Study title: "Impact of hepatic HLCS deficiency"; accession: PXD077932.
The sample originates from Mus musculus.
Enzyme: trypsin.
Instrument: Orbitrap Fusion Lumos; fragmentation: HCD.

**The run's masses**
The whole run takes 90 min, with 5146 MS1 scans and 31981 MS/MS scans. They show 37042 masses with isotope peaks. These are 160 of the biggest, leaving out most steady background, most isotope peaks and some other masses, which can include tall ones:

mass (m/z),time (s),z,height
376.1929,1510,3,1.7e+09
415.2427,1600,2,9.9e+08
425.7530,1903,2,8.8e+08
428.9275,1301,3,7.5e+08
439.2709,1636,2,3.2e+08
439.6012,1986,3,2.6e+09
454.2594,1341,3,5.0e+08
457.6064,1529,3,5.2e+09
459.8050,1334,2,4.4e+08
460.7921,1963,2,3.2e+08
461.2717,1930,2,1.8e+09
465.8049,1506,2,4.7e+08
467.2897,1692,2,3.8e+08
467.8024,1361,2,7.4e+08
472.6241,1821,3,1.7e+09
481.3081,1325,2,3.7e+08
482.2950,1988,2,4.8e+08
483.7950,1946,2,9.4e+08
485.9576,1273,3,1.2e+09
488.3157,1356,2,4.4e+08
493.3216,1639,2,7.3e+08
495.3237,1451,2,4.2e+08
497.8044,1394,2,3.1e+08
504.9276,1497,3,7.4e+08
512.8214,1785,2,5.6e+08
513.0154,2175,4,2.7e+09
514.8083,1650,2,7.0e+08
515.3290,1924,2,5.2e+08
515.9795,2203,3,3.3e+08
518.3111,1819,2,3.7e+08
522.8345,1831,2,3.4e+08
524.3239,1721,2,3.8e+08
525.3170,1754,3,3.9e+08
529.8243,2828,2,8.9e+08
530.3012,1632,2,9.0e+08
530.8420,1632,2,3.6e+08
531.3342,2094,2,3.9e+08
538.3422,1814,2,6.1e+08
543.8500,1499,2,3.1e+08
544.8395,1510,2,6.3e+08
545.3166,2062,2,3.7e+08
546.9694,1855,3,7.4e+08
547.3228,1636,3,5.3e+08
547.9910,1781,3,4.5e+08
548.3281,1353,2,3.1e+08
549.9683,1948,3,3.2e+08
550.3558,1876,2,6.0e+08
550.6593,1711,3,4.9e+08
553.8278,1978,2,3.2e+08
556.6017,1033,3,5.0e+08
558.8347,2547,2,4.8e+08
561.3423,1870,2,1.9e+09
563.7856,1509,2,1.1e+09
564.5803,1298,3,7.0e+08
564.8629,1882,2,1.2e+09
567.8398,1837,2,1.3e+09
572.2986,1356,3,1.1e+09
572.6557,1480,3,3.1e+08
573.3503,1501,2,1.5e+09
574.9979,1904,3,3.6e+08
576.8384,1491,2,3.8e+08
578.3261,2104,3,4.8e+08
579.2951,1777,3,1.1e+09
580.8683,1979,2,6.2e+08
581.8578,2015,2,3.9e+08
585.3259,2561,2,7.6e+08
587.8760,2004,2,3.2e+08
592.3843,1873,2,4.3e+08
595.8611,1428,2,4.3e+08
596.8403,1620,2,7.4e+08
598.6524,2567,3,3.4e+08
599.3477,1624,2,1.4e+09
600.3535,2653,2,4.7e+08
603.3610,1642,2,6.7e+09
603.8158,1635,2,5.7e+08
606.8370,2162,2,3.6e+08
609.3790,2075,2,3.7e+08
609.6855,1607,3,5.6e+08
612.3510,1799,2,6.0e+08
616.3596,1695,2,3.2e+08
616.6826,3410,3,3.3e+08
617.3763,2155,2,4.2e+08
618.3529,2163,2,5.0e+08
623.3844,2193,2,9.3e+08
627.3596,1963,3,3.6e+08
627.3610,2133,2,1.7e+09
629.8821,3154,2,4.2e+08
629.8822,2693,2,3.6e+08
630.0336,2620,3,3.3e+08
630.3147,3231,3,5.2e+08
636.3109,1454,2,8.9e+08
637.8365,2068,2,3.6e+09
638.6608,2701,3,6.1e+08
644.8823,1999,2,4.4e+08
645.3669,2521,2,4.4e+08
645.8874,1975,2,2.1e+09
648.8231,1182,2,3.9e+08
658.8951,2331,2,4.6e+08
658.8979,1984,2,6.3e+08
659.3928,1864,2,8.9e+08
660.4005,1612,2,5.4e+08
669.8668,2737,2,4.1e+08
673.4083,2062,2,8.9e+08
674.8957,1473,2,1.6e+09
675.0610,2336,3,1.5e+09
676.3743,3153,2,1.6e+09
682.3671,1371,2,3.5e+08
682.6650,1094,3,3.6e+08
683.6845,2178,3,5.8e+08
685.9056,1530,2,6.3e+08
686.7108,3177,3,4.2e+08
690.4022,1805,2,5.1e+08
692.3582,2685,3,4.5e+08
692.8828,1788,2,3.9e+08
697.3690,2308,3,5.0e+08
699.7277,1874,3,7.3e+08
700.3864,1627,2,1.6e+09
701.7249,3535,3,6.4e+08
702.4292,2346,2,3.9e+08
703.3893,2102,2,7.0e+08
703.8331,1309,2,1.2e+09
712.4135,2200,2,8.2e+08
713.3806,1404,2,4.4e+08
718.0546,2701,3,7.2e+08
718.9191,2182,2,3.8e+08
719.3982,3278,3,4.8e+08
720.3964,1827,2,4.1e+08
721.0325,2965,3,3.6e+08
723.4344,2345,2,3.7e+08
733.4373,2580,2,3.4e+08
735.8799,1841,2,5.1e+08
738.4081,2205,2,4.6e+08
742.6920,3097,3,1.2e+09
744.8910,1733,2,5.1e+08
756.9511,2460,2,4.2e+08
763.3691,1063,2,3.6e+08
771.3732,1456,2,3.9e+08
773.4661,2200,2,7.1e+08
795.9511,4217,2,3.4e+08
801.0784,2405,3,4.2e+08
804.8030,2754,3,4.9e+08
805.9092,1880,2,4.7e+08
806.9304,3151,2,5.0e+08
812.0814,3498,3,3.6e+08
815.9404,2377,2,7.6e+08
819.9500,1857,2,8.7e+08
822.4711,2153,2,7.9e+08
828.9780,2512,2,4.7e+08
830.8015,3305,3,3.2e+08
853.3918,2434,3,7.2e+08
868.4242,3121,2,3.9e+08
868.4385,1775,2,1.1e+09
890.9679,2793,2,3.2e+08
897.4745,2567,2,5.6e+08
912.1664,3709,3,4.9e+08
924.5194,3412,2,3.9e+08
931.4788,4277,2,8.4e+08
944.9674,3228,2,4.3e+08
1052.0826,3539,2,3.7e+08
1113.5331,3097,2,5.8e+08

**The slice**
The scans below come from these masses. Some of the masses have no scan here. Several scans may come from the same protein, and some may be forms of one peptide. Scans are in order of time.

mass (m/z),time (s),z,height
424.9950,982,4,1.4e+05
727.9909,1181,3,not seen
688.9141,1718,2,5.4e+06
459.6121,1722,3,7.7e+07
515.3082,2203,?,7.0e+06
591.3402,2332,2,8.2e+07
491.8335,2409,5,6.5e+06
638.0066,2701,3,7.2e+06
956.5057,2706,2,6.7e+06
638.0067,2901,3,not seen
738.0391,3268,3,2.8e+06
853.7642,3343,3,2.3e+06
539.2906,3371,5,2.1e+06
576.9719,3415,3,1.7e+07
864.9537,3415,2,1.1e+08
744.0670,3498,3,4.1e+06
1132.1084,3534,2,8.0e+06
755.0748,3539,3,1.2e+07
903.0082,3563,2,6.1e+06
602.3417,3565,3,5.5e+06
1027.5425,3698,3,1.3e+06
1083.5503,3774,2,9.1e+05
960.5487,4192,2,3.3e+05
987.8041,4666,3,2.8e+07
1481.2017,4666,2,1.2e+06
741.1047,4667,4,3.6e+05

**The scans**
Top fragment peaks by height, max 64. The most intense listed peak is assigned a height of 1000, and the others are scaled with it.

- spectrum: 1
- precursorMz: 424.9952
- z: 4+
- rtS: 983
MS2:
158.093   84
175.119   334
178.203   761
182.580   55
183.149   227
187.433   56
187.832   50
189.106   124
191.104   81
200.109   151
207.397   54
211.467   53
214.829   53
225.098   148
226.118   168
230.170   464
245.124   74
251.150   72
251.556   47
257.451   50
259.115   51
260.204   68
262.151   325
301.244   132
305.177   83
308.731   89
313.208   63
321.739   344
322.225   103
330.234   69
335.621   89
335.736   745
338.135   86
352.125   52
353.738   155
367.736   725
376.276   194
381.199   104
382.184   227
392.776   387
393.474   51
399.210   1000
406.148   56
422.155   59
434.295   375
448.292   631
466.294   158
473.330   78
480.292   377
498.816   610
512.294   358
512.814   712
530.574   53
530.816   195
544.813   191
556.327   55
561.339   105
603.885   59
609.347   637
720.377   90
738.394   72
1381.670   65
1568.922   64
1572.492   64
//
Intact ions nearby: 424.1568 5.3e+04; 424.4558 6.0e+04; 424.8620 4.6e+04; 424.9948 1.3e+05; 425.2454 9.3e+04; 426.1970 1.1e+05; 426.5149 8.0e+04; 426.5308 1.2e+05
Ions assigned:
158.093 → y1-NH3
175.119 → y1
191.104 → y3-H2O(2+)
200.109 → y3(2+)
230.170 → cleaved tag
245.124 → y2-NH3
262.151 → y2
305.177 → y5(2+)
367.736 → b2(2+)
381.199 → y3-H2O
382.184 → y3-NH3
399.210 → y3
480.292 → b4(2+)
512.294 → y4
544.813 → b5(2+)
609.347 → y5
720.377 → y6-H2O
738.394 → y6
Top candidate: (tmt)-M(ox)K(tmt)PQEPIHSR (confident)
From: Phosphatidylinositol-3,5-bisphosphate 3-phosphatase MTMR2 (Mtmr2, Q9Z2D1)

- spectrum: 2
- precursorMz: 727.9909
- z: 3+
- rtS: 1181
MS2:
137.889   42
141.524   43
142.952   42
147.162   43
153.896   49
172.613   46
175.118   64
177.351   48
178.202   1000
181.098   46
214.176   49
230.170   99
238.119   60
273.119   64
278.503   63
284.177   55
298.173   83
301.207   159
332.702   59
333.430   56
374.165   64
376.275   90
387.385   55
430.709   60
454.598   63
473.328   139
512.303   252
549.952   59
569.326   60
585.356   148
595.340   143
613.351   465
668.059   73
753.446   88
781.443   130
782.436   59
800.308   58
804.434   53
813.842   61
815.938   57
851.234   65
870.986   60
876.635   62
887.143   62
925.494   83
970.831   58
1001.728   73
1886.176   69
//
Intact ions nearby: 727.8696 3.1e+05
Ions assigned: no ion series assigned
Top candidate: not identified

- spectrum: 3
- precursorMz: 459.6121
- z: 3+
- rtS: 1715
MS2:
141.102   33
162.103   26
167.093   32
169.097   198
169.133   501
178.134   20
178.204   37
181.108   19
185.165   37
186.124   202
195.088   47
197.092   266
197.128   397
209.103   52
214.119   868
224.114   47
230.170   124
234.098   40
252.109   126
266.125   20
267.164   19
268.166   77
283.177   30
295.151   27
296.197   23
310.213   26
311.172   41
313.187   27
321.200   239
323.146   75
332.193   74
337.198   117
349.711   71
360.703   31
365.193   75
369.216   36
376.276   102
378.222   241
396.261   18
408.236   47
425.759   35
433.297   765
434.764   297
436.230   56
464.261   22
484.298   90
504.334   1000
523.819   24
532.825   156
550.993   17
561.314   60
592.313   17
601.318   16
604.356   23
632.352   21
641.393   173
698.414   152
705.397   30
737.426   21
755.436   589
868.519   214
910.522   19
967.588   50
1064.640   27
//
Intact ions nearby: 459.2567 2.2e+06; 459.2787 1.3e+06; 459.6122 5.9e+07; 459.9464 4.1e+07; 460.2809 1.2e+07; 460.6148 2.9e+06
Ions assigned:
167.093 → internal-GH-CO
169.133 → internal-VP-CO
181.108 → internal-HA-CO
186.124 → a2
195.088 → internal-GH
197.092 → b2-NH3
197.128 → internal-VP
209.103 → internal-HA
214.119 → b2
230.170 → cleaved tag
252.109 → internal-GGH
266.125 → internal-GHA
296.197 → internal-VPV
310.213 → internal-PVI
311.172 → internal-NVP
313.187 → b3
321.200 → y4(2+)
323.146 → internal-GGHA
349.711 → y5(2+)
365.193 → internal-IGGH
376.276 → y1
378.222 → y6(2+)
433.297 → y2
434.764 → y7(2+)
464.261 → b10-NH3(2+)
484.298 → y8(2+)
504.334 → y3
532.825 → y9(2+)
561.314 → internal-PVIGGH
641.393 → y4
698.414 → y5
755.436 → y6
868.519 → y7
967.588 → y8
1064.640 → y9
Top candidate: VNVPVIGGHAGK(tmt) (confident)
From: Malate dehydrogenase, mitochondrial (Mdh2, P08249)

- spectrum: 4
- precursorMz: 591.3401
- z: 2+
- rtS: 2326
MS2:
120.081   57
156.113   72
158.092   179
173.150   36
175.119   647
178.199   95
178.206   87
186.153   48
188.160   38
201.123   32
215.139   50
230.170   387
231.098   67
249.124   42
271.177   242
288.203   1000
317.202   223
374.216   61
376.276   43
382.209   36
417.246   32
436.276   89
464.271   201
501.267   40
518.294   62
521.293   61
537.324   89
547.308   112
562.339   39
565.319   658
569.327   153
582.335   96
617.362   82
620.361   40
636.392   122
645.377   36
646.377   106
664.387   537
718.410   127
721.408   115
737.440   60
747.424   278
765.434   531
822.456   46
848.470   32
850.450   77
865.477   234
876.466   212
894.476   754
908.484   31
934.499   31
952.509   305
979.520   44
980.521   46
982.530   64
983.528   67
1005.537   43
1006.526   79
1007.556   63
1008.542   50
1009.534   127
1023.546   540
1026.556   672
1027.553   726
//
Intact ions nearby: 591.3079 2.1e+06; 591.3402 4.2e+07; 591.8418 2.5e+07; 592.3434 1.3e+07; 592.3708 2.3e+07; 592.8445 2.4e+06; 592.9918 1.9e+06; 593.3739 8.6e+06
Ions assigned:
120.081 → immonium F
158.092 → y1-NH3
175.119 → y1
201.123 → internal-TV
230.170 → cleaved tag
231.098 → internal-TE
249.124 → internal-FT
271.177 → y2-NH3
288.203 → y2
317.202 → b1
417.246 → y3
436.276 → a2
464.271 → b2
501.267 → y4-NH3
518.294 → y4
537.324 → a3
547.308 → b3-H2O
565.319 → b3
582.335 → p-H2O(2+)
617.362 → y5
636.392 → a4
646.377 → b4-H2O
664.387 → b4
718.410 → y6
737.440 → a5
747.424 → b5-H2O
765.434 → b5
865.477 → y7
876.466 → b6-H2O
894.476 → b6
1007.556 → b7
Top candidate: (tmt)-SFTVTELR (confident)
From: Endoribonuclease LACTB2 (Lactb2, Q99KR3)

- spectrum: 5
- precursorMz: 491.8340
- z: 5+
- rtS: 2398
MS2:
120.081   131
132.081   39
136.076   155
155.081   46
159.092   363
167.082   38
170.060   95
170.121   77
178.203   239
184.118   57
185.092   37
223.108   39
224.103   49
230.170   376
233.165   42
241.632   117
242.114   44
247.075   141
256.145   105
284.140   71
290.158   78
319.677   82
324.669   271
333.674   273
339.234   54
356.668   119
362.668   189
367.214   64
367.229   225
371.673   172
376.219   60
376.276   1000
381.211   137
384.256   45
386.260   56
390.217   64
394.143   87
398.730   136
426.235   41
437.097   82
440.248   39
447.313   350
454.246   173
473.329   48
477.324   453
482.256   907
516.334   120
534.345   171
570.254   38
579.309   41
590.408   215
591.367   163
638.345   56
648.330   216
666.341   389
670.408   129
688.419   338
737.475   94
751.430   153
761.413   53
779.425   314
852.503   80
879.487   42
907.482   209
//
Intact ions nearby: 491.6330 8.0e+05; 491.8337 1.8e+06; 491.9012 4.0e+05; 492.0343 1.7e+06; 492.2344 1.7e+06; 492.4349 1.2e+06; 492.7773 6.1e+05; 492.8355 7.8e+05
Ions assigned: no ion series assigned
Top candidate: no peptide assigned

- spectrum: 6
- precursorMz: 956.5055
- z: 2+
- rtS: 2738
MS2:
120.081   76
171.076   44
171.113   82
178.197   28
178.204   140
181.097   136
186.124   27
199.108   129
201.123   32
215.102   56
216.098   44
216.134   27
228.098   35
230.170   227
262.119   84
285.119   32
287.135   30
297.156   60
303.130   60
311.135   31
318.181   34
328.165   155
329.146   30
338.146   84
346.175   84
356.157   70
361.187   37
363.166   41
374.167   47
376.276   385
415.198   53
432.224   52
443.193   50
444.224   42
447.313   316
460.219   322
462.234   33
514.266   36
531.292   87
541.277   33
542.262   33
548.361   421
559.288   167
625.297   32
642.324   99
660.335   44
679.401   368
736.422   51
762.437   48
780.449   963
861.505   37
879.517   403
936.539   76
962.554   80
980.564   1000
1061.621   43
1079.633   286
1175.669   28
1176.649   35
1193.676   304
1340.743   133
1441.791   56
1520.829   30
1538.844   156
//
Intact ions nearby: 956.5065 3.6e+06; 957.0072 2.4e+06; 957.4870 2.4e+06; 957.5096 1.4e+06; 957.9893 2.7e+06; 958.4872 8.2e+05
Ions assigned:
120.081 → immonium F
171.076 → b2-H2O
171.113 → internal-PT-CO
181.097 → internal-PT-H2O
199.108 → internal-PT
201.123 → internal-VT
216.098 → internal-TGG
228.098 → b3-H2O
230.170 → cleaved tag
262.119 → internal-FN
285.119 → b4-H2O
287.135 → internal-TGGA
303.130 → b4
346.175 → a5
356.157 → b5-H2O
361.187 → internal-FNV
363.166 → internal-TFN
374.167 → b5
376.276 → y1
447.313 → y2
460.219 → internal-PTFN
462.234 → internal-TFNV
548.361 → y3
559.288 → internal-PTFNV
660.335 → internal-PTFNVT
679.401 → y4
762.437 → y5-H2O
780.449 → y5
861.505 → y6-H2O
879.517 → y6
962.554 → y7-H2O
980.564 → y7
1061.621 → y8-H2O
1079.633 → y8
1175.669 → y9-H2O
1176.649 → y9-NH3
1193.676 → y9
1340.743 → y10
1441.791 → y11
1520.829 → y12-H2O
1538.844 → y12
Top candidate: STGGAPTFNVTVTMTAK(tmt) (confident)
From: Profilin-1 (Pfn1, P62962)

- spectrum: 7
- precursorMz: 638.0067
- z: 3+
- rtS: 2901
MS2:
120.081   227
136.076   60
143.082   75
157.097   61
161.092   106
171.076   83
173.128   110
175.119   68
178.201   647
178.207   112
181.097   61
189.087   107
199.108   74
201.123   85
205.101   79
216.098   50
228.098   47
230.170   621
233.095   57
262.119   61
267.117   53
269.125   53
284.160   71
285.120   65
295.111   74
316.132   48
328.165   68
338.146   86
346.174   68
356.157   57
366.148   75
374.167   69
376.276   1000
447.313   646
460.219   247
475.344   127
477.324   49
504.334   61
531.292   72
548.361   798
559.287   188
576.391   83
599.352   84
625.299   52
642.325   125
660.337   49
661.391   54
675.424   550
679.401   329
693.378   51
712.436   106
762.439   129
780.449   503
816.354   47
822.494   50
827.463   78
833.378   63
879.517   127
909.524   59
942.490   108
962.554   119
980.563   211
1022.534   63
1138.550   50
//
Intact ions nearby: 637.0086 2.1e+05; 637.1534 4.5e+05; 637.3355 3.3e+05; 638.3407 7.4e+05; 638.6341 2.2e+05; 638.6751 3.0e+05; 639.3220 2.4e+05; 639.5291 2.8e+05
Same neutral mass as scan 6, at another charge, but 3 min later. Recurring here: that scan's b5, y1, y2, y3, y4, y5, y6 and y7.
Ions assigned:
120.081 → immonium F
161.092 → a2
171.076 → b2-H2O
173.128 → internal-VT-CO
181.097 → internal-PT-H2O
189.087 → b2
199.108 → internal-PT
201.123 → internal-VT
205.101 → internal-TM-CO
216.098 → internal-TGG
228.098 → b3-H2O
230.170 → cleaved tag
233.095 → internal-TM
262.119 → internal-FN
285.120 → b4-H2O
346.174 → a5
356.157 → b5-H2O
374.167 → b5
376.276 → y1
447.313 → y2
460.219 → internal-PTFN
548.361 → y3
559.287 → internal-PTFNV
660.337 → internal-PTFNVT
661.391 → y4-H2O
679.401 → y4
762.439 → y5-H2O
780.449 → y5
816.354 → b9-NH3
833.378 → b9
879.517 → y6
962.554 → y7-H2O
980.563 → y7
Top candidate: STGGAPTFNVTVTMTAK(tmt) (confident)
From: Profilin-1 (Pfn1, P62962)

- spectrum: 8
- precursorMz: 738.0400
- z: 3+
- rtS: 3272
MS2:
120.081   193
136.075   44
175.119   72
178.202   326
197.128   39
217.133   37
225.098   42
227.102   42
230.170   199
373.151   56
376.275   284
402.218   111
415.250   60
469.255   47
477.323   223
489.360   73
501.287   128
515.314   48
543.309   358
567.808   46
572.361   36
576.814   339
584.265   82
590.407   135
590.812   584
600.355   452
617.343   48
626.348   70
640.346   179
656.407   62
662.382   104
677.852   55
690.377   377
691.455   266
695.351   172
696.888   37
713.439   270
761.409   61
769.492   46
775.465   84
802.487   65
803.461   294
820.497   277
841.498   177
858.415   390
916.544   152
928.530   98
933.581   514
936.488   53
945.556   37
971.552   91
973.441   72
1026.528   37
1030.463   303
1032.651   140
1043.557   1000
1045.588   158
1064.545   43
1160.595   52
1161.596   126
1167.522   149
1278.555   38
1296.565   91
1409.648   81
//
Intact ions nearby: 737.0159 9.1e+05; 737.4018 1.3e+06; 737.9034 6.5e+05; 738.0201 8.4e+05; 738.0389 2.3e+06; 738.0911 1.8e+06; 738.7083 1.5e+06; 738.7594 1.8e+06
Ions assigned:
120.081 → immonium F
136.075 → immonium Y
175.119 → y1
230.170 → cleaved tag
415.250 → b2
469.255 → y3
515.314 → a3
543.309 → b3
584.265 → y9(2+)
662.382 → a4
677.852 → b10(2+)
690.377 → b4
695.351 → y5
775.465 → a5
803.461 → b5
858.415 → y6
916.544 → b6
973.441 → y7
1030.463 → y8
1045.588 → b7
1167.522 → y9
1278.555 → y10-H2O
1296.565 → y10
1409.648 → y11
Top candidate: (tmt)-GQQFILEHGDYPEFFR (confident)
From: Gamma-crystallin N (Crygn, Q8VHL5)
Probably co-isolated: (tmt)-GDVVLQSDHVIETLTK(tmt)/3 at m/z 738.09, with y1 376.275, b2 402.218, y2 477.323, b3 501.287, y3 590.407, b4 600.355, y4 691.455, b5 713.439, y5 820.497, b6 841.498, b7 928.530, y6 933.581, y7 1032.651, b8 1043.557

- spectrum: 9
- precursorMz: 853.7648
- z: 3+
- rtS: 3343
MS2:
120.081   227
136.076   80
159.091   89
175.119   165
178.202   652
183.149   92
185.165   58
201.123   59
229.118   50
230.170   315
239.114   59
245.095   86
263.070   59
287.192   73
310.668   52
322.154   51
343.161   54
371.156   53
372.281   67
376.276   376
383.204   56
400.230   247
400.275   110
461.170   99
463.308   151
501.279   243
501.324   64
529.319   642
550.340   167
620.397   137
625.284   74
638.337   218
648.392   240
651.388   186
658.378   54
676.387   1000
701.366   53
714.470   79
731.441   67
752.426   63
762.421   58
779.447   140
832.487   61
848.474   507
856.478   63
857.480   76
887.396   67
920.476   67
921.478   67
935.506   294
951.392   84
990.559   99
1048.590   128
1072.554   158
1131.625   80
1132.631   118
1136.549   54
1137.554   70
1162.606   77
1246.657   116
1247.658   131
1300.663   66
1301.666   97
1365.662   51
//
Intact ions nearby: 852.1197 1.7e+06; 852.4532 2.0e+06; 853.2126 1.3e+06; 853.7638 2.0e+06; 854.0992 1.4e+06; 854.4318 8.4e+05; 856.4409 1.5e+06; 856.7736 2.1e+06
Ions assigned:
120.081 → immonium F
175.119 → y1
201.123 → internal-LS
229.118 → internal-DL
230.170 → cleaved tag
239.114 → internal-HT
245.095 → internal-PM(ox)
263.070 → internal-DM(ox)
287.192 → b1
310.668 → y5-H2O(2+)
372.281 → a2
383.204 → y3-NH3
400.230 → y3
400.275 → b2
461.170 → internal-PM(ox)TD
501.279 → y4
501.324 → a3
529.319 → b3
638.337 → y5
648.392 → a4
658.378 → b4-H2O
676.387 → b4
848.474 → y7
856.478 → b6-CH4SO
920.476 → b6
921.478 → b6 13C
935.506 → y8
1048.590 → y9
1072.554 → b8-CH4SO
1131.625 → y10-CH4SO
1136.549 → b8
1137.554 → b8 13C
1246.657 → y11-CH4SO
1247.658 → y11-CH4SO 13C
1300.663 → b10-CH4SO
1301.666 → b10-CH4SO 13C
Top candidate: (tmt)-GLEFPM(ox)TDLDM(ox)LSPIHTPQR (confident)
From: Target of Myb1 membrane trafficking protein (Tom1, O88746)

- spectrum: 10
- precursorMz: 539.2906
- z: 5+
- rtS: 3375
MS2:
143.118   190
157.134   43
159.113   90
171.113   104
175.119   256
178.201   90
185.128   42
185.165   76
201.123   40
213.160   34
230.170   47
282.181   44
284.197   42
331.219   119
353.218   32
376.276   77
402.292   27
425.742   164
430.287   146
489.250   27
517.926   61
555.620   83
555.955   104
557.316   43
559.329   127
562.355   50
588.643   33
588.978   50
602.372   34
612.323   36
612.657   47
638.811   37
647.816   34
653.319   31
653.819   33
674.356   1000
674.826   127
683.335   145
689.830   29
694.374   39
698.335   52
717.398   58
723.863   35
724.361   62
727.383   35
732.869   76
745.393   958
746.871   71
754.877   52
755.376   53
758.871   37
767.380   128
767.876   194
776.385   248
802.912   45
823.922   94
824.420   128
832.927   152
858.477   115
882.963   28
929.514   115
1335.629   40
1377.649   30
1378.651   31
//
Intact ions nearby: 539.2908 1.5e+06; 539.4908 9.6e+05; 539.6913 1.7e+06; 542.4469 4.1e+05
Ions assigned:
143.118 → internal-AV-CO
157.134 → internal-AI-CO
171.113 → internal-AV
175.119 → y1
185.128 → internal-AI
185.165 → internal-VL-CO
201.123 → internal-LS
213.160 → internal-VL
230.170 → cleaved tag
284.197 → internal-IAV
331.219 → b1
402.292 → a2
425.742 → y6(2+)
430.287 → b2
517.926 → y13(3+)
555.620 → y14(3+)
555.955 → y14(3+) 13C
557.316 → y4
559.329 → b3
588.643 → y15(3+)
588.978 → y15(3+) 13C
612.323 → y16(3+)
612.657 → y16(3+) 13C
638.811 → y10-H2O(2+)
647.816 → y10(2+)
674.356 → b4
674.826 → y11-NH3(2+)
683.335 → y11(2+)
694.374 → y5
717.398 → a5
723.863 → y12-H2O(2+)
724.361 → y12-NH3(2+)
727.383 → b5-H2O
732.869 → y12(2+)
745.393 → b5
767.380 → y13-H2O(2+)
767.876 → y13-NH3(2+)
776.385 → y13(2+)
823.922 → y14-H2O(2+)
824.420 → y14-NH3(2+)
832.927 → y14(2+)
858.477 → b6
929.514 → b7
Top candidate: (tmt)-TVEDAIAVLSVAEEADRHPERR (confident)
From: Coiled-coil domain-containing protein 124 (Ccdc124, Q9D8X2)

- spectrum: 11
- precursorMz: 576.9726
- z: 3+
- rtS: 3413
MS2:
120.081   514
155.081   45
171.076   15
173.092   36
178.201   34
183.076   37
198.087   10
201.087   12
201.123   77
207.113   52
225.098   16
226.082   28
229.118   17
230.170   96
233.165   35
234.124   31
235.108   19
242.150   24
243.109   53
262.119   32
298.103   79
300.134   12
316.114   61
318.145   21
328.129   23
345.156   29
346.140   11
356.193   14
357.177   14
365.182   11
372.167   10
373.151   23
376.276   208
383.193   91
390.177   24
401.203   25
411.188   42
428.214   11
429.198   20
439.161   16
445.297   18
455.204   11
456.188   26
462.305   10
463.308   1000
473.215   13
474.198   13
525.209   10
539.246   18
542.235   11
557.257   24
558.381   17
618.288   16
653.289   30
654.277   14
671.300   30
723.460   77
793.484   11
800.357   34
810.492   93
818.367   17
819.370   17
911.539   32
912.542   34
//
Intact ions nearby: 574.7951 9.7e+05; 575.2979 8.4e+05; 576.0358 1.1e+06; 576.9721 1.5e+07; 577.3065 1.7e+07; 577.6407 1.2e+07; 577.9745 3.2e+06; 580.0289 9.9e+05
Ions assigned:
120.081 → immonium F
173.092 → a2
183.076 → b2-H2O
201.087 → b2
201.123 → internal-IS
207.113 → internal-SF-CO
229.118 → internal-DI
230.170 → cleaved tag
234.124 → internal-NF-CO
235.108 → internal-SF
242.150 → internal-IQ
243.109 → internal-QN
262.119 → internal-NF
298.103 → b3-H2O
316.114 → b3
356.193 → internal-IQN
357.177 → internal-DIQ
376.276 → y1
390.177 → internal-QNF
401.203 → a4
411.188 → b4-H2O
428.214 → internal-ADIQ
429.198 → b4
445.297 → y2-H2O
463.308 → y2
539.246 → b5-H2O
557.257 → b5
558.381 → y3-H2O
653.289 → b6-H2O
654.277 → b6-NH3
671.300 → b6
723.460 → y4
800.357 → b7-H2O
810.492 → y5
818.367 → b7
819.370 → b7 13C
911.539 → y6
912.542 → y6 13C
Top candidate: EADIQNFTSFISK(tmt) (confident)
From: Enoyl-CoA delta isomerase 1, mitochondrial (Eci1, P42125)

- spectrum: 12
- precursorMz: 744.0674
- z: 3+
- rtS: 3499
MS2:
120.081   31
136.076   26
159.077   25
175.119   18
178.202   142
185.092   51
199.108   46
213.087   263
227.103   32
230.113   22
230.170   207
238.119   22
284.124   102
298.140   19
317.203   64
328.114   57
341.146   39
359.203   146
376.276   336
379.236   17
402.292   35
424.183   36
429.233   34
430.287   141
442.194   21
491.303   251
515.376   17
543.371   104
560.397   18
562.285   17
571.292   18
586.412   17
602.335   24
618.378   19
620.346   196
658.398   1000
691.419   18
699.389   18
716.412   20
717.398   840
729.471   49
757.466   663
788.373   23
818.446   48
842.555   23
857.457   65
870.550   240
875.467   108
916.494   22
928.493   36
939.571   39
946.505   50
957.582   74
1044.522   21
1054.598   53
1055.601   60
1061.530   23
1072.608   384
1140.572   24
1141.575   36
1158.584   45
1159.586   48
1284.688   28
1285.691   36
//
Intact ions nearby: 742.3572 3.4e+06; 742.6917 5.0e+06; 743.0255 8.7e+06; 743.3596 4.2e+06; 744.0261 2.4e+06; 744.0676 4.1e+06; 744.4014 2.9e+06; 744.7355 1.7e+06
Ions assigned:
159.077 → internal-GT
185.092 → internal-DP-CO
199.108 → internal-TP
213.087 → internal-DP
227.103 → internal-PE
230.113 → internal-AGT
230.170 → cleaved tag
284.124 → internal-PDA
317.203 → b1
328.114 → internal-DPD
341.146 → internal-PDAG
359.203 → y4(2+)
376.276 → y1
402.292 → a2
429.233 → y6-H2O(2+)
430.287 → b2
442.194 → internal-PDAGT
491.303 → y2
515.376 → a3
543.371 → b3
602.335 → y3-H2O
620.346 → y3
658.398 → b4
699.389 → y4-H2O
717.398 → y4
729.471 → a5
757.466 → b5
818.446 → y5
842.555 → a6
857.457 → y6-H2O
870.550 → b6
875.467 → y6
928.493 → y7-H2O
939.571 → b7-H2O
946.505 → y7
957.582 → b7
1054.598 → b8-H2O
1055.601 → b8-H2O 13C
1061.530 → y8
1072.608 → b8
1140.572 → y9-H2O
1158.584 → y9
1159.586 → y9 13C
1284.688 → b10
1285.691 → b10 13C
Top candidate: (tmt)-SLLDVISDPDAGTPEDK(tmt) (confident)
From: Sec1 family domain-containing protein 1 (Scfd1, Q8BRF7)

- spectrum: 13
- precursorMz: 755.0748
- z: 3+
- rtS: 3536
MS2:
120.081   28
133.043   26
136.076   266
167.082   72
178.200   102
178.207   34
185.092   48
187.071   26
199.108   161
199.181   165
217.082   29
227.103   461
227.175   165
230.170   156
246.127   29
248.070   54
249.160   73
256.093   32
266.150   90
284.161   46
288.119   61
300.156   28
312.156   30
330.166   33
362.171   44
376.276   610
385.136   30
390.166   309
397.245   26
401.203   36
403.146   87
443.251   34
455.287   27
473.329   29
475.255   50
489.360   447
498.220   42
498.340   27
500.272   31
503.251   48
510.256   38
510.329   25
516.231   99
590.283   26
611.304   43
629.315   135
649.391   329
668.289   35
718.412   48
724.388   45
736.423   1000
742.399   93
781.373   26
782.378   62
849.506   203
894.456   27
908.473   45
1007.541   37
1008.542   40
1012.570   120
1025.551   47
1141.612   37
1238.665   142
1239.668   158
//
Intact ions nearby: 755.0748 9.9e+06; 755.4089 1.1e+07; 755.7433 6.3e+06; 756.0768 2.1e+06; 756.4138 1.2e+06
Ions assigned:
133.043 → immonium C(cam)
136.076 → immonium Y
167.082 → internal-PS-H2O
185.092 → internal-PS
187.071 → internal-GE
199.108 → internal-EP-CO
199.181 → a2
217.082 → internal-DT
227.103 → internal-EP
227.175 → b2
230.170 → cleaved tag
248.070 → internal-SC(cam)
266.150 → internal-PSV-H2O
284.161 → internal-PSV
288.119 → internal-TGE
312.156 → internal-IDT-H2O
330.166 → internal-IDT
376.276 → y1
390.166 → internal-PEY
403.146 → internal-DTGE
443.251 → internal-LIDT
455.287 → b4
489.360 → y2
503.251 → internal-PEYI
510.256 → internal-PSVPE
590.283 → internal-PEYIS
649.391 → y3
718.412 → y4-H2O
724.388 → b7-H2O
736.423 → y4
742.399 → b7
849.506 → y5
908.473 → b9-H2O
1007.541 → b10-H2O
1008.542 → b10-H2O 13C
1012.570 → y6
1025.551 → b10
1141.612 → y7
1238.665 → y8
1239.668 → y8 13C
Top candidate: ILIDTGEPSVPEYISC(cam)LK(tmt) (confident)
From: Endoribonuclease LACTB2 (Lactb2, Q99KR3)

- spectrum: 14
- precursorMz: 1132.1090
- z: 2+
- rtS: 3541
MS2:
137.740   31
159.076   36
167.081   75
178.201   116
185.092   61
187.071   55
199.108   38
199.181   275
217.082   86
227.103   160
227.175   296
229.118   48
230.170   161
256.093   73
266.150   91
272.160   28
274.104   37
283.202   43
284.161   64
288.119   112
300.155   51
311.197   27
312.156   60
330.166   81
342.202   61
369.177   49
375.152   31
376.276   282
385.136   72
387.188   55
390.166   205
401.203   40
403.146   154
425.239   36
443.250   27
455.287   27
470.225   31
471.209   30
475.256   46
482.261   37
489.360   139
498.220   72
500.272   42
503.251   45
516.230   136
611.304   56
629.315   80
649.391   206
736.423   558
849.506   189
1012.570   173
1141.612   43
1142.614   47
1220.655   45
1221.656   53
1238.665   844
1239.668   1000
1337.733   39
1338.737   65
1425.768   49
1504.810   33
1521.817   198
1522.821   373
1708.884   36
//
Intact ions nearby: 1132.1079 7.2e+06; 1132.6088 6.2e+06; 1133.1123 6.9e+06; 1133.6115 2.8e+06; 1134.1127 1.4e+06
The same neutral mass as scan 13, in a different charge state and at about the same time. Shared peaks include scan 13's y1, y2, y3, y4, y5, y6, y7 and y8.
Ions assigned:
159.076 → internal-TG
167.081 → internal-PS-H2O
185.092 → internal-PS
187.071 → internal-GE
199.108 → internal-EP-CO
199.181 → a2
217.082 → internal-DT
227.103 → internal-EP
227.175 → b2
229.118 → internal-ID
230.170 → cleaved tag
256.093 → internal-DTG-H2O
266.150 → internal-PSV-H2O
274.104 → internal-DTG
284.161 → internal-PSV
288.119 → internal-TGE
312.156 → internal-IDT-H2O
330.166 → internal-IDT
342.202 → internal-LID
376.276 → y1
387.188 → internal-IDTG
390.166 → internal-PEY
403.146 → internal-DTGE
443.250 → internal-LIDT
455.287 → b4
489.360 → y2
503.251 → internal-PEYI
649.391 → y3
736.423 → y4
849.506 → y5
1012.570 → y6
1141.612 → y7
1142.614 → y7 13C
1220.655 → y8-H2O
1221.656 → y8-H2O 13C
1238.665 → y8
1239.668 → y8 13C
1337.733 → y9
1521.817 → y11
Top candidate: ILIDTGEPSVPEYISC(cam)LK(tmt) (confident)
From: Endoribonuclease LACTB2 (Lactb2, Q99KR3)

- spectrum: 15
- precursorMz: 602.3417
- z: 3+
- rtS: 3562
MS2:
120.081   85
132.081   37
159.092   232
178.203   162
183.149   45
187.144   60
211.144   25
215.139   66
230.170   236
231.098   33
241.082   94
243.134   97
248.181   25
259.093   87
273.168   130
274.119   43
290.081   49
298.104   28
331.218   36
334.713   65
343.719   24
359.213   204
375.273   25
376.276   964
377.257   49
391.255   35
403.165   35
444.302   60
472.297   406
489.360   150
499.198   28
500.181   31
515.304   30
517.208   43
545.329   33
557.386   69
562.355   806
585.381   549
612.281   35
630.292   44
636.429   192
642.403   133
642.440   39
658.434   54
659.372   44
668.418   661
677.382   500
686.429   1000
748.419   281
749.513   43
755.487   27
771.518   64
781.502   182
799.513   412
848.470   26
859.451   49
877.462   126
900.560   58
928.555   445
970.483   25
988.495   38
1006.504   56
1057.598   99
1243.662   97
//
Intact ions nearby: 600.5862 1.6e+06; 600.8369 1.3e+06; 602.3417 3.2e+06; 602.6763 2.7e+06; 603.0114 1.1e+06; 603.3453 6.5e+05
Ions assigned:
159.092 → immonium W
187.144 → internal-LT-CO
215.139 → internal-LT
230.170 → cleaved tag
231.098 → internal-EE-CO
241.082 → internal-EE-H2O
243.134 → internal-LE
259.093 → internal-EE
273.168 → y2-NH3(2+)
331.218 → a1
359.213 → b1
376.276 → y1
444.302 → a2
472.297 → b2
545.329 → y2-NH3
557.386 → a3
562.355 → y2
585.381 → b3
658.434 → a4
659.372 → y3-H2O
668.418 → b4-H2O
677.382 → y3
686.429 → b4
748.419 → y4
771.518 → a5
781.502 → b5-H2O
799.513 → b5
859.451 → y5-H2O
877.462 → y5
900.560 → a6
928.555 → b6
988.495 → y6-H2O
1006.504 → y6
1057.598 → b7
1243.662 → b9
Top candidate: (tmt)-ELLTLEEADWK(tmt) (confident)
From: Phosphatidylinositol-glycan-specific phospholipase D (Gpld1, O70362)

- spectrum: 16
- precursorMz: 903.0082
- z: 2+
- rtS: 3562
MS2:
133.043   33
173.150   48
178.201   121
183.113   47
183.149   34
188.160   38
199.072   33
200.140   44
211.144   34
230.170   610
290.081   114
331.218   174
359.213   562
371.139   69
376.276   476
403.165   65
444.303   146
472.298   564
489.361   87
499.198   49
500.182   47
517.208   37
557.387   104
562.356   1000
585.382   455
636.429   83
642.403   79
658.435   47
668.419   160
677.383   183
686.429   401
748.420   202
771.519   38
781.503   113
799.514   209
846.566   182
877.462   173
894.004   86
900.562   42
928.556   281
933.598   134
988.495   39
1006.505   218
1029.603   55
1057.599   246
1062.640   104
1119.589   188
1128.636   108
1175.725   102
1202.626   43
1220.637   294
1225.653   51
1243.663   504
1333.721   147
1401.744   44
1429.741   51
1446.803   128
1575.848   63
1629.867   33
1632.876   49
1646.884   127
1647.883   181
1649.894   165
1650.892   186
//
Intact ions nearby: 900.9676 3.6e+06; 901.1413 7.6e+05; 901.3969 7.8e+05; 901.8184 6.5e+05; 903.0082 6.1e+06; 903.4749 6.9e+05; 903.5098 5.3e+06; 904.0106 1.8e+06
The same neutral mass as scan 15, in a different charge state and at about the same time. Shared peaks include that scan's b7, b9, y1, y2, y3, y4, y5 and y6.
Ions assigned:
230.170 → cleaved tag
331.218 → a1
359.213 → b1
376.276 → y1
444.303 → a2
472.298 → b2
557.387 → a3
562.356 → y2
585.382 → b3
658.435 → a4
668.419 → b4-H2O
677.383 → y3
686.429 → b4
748.420 → y4
771.519 → a5
781.503 → b5-H2O
799.514 → b5
877.462 → y5
894.004 → p-H2O(2+)
900.562 → a6
928.556 → b6
988.495 → y6-H2O
1006.505 → y6
1029.603 → a7
1057.599 → b7
1119.589 → y7
1128.636 → b8
1202.626 → y8-H2O
1220.637 → y8
1225.653 → b9-H2O
1243.663 → b9
1333.721 → y9
1401.744 → a10
1429.741 → b10
1446.803 → y10
Top candidate: (tmt)-ELLTLEEADWK(tmt) (confident)
From: Phosphatidylinositol-glycan-specific phospholipase D (Gpld1, O70362)

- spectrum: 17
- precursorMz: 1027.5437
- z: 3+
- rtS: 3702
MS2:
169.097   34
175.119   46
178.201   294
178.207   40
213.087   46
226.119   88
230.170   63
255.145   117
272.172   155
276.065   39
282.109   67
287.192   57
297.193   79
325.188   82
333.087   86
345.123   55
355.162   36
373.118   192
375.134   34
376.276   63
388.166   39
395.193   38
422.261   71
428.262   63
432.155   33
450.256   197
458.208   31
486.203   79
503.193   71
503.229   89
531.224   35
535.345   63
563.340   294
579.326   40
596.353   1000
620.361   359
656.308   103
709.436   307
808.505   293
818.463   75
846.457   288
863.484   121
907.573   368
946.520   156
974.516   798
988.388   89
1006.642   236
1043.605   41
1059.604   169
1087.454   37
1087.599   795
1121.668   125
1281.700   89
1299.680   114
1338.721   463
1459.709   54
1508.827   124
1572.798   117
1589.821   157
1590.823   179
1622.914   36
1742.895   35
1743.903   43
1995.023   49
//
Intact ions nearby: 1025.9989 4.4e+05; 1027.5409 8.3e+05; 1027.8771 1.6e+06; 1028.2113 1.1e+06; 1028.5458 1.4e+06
Ions assigned:
169.097 → internal-PA
175.119 → y1
213.087 → internal-PD
226.119 → internal-PAG
230.170 → cleaved tag
255.145 → y2-NH3
272.172 → y2
276.065 → internal-DC(cam)
287.192 → b1
325.188 → internal-PAGV
333.087 → internal-GC(cam)D
355.162 → internal-PEQ
373.118 → internal-PDC(cam)
375.134 → internal-C(cam)DV
388.166 → internal-K(ac)GC(cam)
422.261 → a2
428.262 → y4
432.155 → internal-GC(cam)DV
450.256 → b2
486.203 → internal-LPDC(cam)
503.193 → internal-K(ac)GC(cam)D
535.345 → a3
563.340 → b3
579.326 → y6-NH3
596.353 → y6
620.361 → b4
656.308 → internal-PDC(cam)LK(ac)
709.436 → y7
808.505 → y8
818.463 → a6
846.457 → b6
907.573 → y9
946.520 → a7
974.516 → b7
1006.642 → y10
1059.604 → a8
1087.599 → b8
1121.668 → y11
1281.700 → y12
1299.680 → b10
1338.721 → y13
1459.709 → b11
1508.827 → y14
1572.798 → b12
1742.895 → b13
1743.903 → b13 13C
Top candidate: (tmt)-GYLGPEQLPDC(cam)LK(ac)GC(cam)DVVVIPAGVPR (fairly confident)
From: Malate dehydrogenase, mitochondrial (Mdh2, P08249)

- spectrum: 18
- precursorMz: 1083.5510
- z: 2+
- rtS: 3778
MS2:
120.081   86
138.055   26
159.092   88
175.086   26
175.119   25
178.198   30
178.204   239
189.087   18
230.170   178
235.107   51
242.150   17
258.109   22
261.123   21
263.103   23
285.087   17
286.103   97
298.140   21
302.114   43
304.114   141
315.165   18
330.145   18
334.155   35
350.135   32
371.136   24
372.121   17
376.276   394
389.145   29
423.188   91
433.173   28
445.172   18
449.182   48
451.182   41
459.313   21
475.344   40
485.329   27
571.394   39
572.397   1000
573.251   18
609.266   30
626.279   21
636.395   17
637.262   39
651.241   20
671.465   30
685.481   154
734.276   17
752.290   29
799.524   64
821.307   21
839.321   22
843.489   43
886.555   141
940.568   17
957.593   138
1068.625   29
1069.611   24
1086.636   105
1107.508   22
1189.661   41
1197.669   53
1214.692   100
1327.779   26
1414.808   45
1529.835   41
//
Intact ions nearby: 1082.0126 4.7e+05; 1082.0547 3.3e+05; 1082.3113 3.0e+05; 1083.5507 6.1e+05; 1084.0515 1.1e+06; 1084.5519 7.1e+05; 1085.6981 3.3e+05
Ions assigned:
120.081 → immonium F
159.092 → immonium W
189.087 → b2
230.170 → cleaved tag
235.107 → internal-DF-CO
242.150 → internal-LQ
258.109 → internal-QE
263.103 → internal-DF
286.103 → b3-H2O
302.114 → internal-WD
304.114 → b3
315.165 → internal-SNL
334.155 → internal-FW
350.135 → internal-SDF
371.136 → internal-WDS-H2O
376.276 → y1
389.145 → internal-WDS
423.188 → a4
433.173 → b4-H2O
449.182 → internal-DFW
451.182 → b4
475.344 → y2
572.397 → y3
609.266 → a5
637.262 → b5
685.481 → y4
734.276 → b6-H2O
752.290 → b6
799.524 → y5
821.307 → b7-H2O
839.321 → b7
886.555 → y6
940.568 → y7-NH3
957.593 → y7
1068.625 → y8-H2O
1069.611 → y8-NH3
1086.636 → y8
1197.669 → y9-NH3
1214.692 → y9
1327.779 → y10
1414.808 → y11
1529.835 → y12
Top candidate: TSDFWDSLQEASNLPVK(tmt) (confident)
From: Glutamyl aminopeptidase (Enpep, P16406)

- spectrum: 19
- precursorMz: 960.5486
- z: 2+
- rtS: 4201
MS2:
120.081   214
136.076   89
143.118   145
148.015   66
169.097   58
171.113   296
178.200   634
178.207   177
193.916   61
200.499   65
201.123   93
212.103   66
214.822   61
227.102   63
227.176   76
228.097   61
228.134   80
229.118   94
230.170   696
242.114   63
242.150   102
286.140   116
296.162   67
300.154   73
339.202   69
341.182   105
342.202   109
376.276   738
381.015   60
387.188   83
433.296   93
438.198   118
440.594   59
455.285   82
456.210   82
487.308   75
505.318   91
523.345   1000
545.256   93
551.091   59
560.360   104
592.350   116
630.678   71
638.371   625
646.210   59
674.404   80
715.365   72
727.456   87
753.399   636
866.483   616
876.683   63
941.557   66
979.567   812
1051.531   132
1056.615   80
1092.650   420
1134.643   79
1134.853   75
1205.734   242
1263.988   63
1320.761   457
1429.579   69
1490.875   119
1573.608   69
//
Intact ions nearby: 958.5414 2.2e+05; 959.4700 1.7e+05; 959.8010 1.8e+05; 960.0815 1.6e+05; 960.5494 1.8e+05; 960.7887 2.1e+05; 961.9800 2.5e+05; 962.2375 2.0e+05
Ions assigned:
120.081 → immonium F
143.118 → a2
171.113 → b2
201.123 → internal-ID-CO
227.176 → internal-LL
229.118 → internal-ID
230.170 → cleaved tag
242.150 → b3
286.140 → internal-GID
342.202 → internal-IDL
376.276 → y1
387.188 → internal-TGID
455.285 → internal-IDLL
523.345 → y2
638.371 → y3
715.365 → b8
753.399 → y4
866.483 → y5
979.567 → y6
1092.650 → y7
1205.734 → y8
1320.761 → y9
1490.875 → y11
Top candidate: VAASTGIDLLLLDDFK(tmt) (confident)
From: Calcium uniporter protein, mitochondrial (Mcu, Q3UMR5)

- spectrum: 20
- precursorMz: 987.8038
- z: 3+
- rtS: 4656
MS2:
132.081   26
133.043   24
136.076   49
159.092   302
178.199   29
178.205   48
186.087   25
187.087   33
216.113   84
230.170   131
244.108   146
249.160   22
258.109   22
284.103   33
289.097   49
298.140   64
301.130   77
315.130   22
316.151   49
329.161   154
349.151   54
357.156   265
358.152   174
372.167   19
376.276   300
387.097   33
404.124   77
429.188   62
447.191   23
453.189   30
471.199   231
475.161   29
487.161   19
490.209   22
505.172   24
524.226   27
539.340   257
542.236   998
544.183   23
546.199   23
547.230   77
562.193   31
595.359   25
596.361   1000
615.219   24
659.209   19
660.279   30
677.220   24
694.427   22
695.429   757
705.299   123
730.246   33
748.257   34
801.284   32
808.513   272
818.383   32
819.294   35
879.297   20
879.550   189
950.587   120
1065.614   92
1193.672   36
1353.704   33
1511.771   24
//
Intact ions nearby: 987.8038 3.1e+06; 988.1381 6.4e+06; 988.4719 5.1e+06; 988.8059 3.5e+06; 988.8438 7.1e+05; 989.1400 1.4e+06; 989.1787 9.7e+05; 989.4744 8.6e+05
Ions assigned:
133.043 → immonium C(cam)
136.076 → immonium Y
159.092 → immonium W
186.087 → internal-NA
216.113 → internal-GW-CO
230.170 → cleaved tag
244.108 → internal-GW
258.109 → internal-DAA
289.097 → internal-C(cam)Q
298.140 → internal-IDS-H2O
301.130 → internal-WN
315.130 → internal-QDA
316.151 → internal-IDS
329.161 → a3
349.151 → internal-NAY
357.156 → b3
358.152 → internal-GWN
372.167 → internal-WNA
376.276 → y1
404.124 → internal-C(cam)QD
429.188 → internal-GWNA
447.191 → internal-DSLM
453.189 → b4-H2O
471.199 → b4
475.161 → internal-C(cam)QDA
505.172 → internal-TC(cam)QD
524.226 → b5-H2O
539.340 → y2
542.236 → b5
596.361 → y3
695.429 → y4
705.299 → b6
808.513 → y5
818.383 → b7
879.550 → y6
950.587 → y7
1065.614 → y8
1193.672 → y9
1353.704 → y10
1511.771 → y12
Top candidate: (ac)-AGWNAYIDSLMADGTC(cam)QDAAIVGYK(tmt) (confident)
From: Profilin-1 (Pfn1, P62962)

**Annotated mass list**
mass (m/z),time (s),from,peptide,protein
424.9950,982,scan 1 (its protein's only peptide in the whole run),(tmt)-M(ox)K(tmt)PQEPIHSR,Mtmr2 (rests on one peptide)
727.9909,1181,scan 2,unknown,-
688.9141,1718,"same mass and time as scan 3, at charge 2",VNVPVIGGHAGK(tmt),Mdh2
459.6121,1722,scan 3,VNVPVIGGHAGK(tmt),Mdh2
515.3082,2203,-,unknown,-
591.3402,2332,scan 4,(tmt)-SFTVTELR,Lactb2
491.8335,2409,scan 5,unknown,-
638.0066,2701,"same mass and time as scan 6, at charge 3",STGGAPTFNVTVTMTAK(tmt),Pfn1
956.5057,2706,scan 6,STGGAPTFNVTVTMTAK(tmt),Pfn1
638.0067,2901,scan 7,STGGAPTFNVTVTMTAK(tmt),Pfn1
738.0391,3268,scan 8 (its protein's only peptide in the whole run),(tmt)-GQQFILEHGDYPEFFR,Crygn (rests on one peptide)
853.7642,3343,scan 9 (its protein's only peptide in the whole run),(tmt)-GLEFPM(ox)TDLDM(ox)LSPIHTPQR,Tom1 (rests on one peptide)
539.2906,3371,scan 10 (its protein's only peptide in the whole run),(tmt)-TVEDAIAVLSVAEEADRHPERR,Ccdc124 (rests on one peptide)
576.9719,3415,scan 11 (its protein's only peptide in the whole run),EADIQNFTSFISK(tmt),Eci1 (rests on one peptide)
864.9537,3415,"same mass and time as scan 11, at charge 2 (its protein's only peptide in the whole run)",EADIQNFTSFISK(tmt),Eci1 (rests on one peptide)
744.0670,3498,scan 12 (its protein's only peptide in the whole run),(tmt)-SLLDVISDPDAGTPEDK(tmt),Scfd1 (rests on one peptide)
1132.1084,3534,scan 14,ILIDTGEPSVPEYISC(cam)LK(tmt),Lactb2
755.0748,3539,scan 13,ILIDTGEPSVPEYISC(cam)LK(tmt),Lactb2
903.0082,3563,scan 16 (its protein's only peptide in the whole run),(tmt)-ELLTLEEADWK(tmt),Gpld1 (rests on one peptide)
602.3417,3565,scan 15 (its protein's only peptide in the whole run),(tmt)-ELLTLEEADWK(tmt),Gpld1 (rests on one peptide)
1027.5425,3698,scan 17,(tmt)-GYLGPEQLPDC(cam)LK(ac)GC(cam)DVVVIPAGVPR,Mdh2
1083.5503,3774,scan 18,TSDFWDSLQEASNLPVK(tmt),Enpep
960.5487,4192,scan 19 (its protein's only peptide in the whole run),VAASTGIDLLLLDDFK(tmt),Mcu (rests on one peptide)
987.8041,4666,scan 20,(ac)-AGWNAYIDSLMADGTC(cam)QDAAIVGYK(tmt),Pfn1
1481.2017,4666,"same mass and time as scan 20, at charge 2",(ac)-AGWNAYIDSLMADGTC(cam)QDAAIVGYK(tmt),Pfn1
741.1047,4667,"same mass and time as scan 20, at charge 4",(ac)-AGWNAYIDSLMADGTC(cam)QDAAIVGYK(tmt),Pfn1

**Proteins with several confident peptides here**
- Scans 3 and 17: 2 peptides of Malate dehydrogenase, mitochondrial (Mdh2, P08249). These scans cover residues 79-104 and 192-203 of its 338 residues.
- Scans 4, 13 and 14: 2 peptides of Endoribonuclease LACTB2 (Lactb2, Q99KR3). These scans cover residues 43-60 and 235-242 of its 288 residues.
- Scans 6, 7 and 20: 2 peptides of Profilin-1 (Pfn1, P62962). These scans cover residues 2-26 and 92-108 of its 140 residues.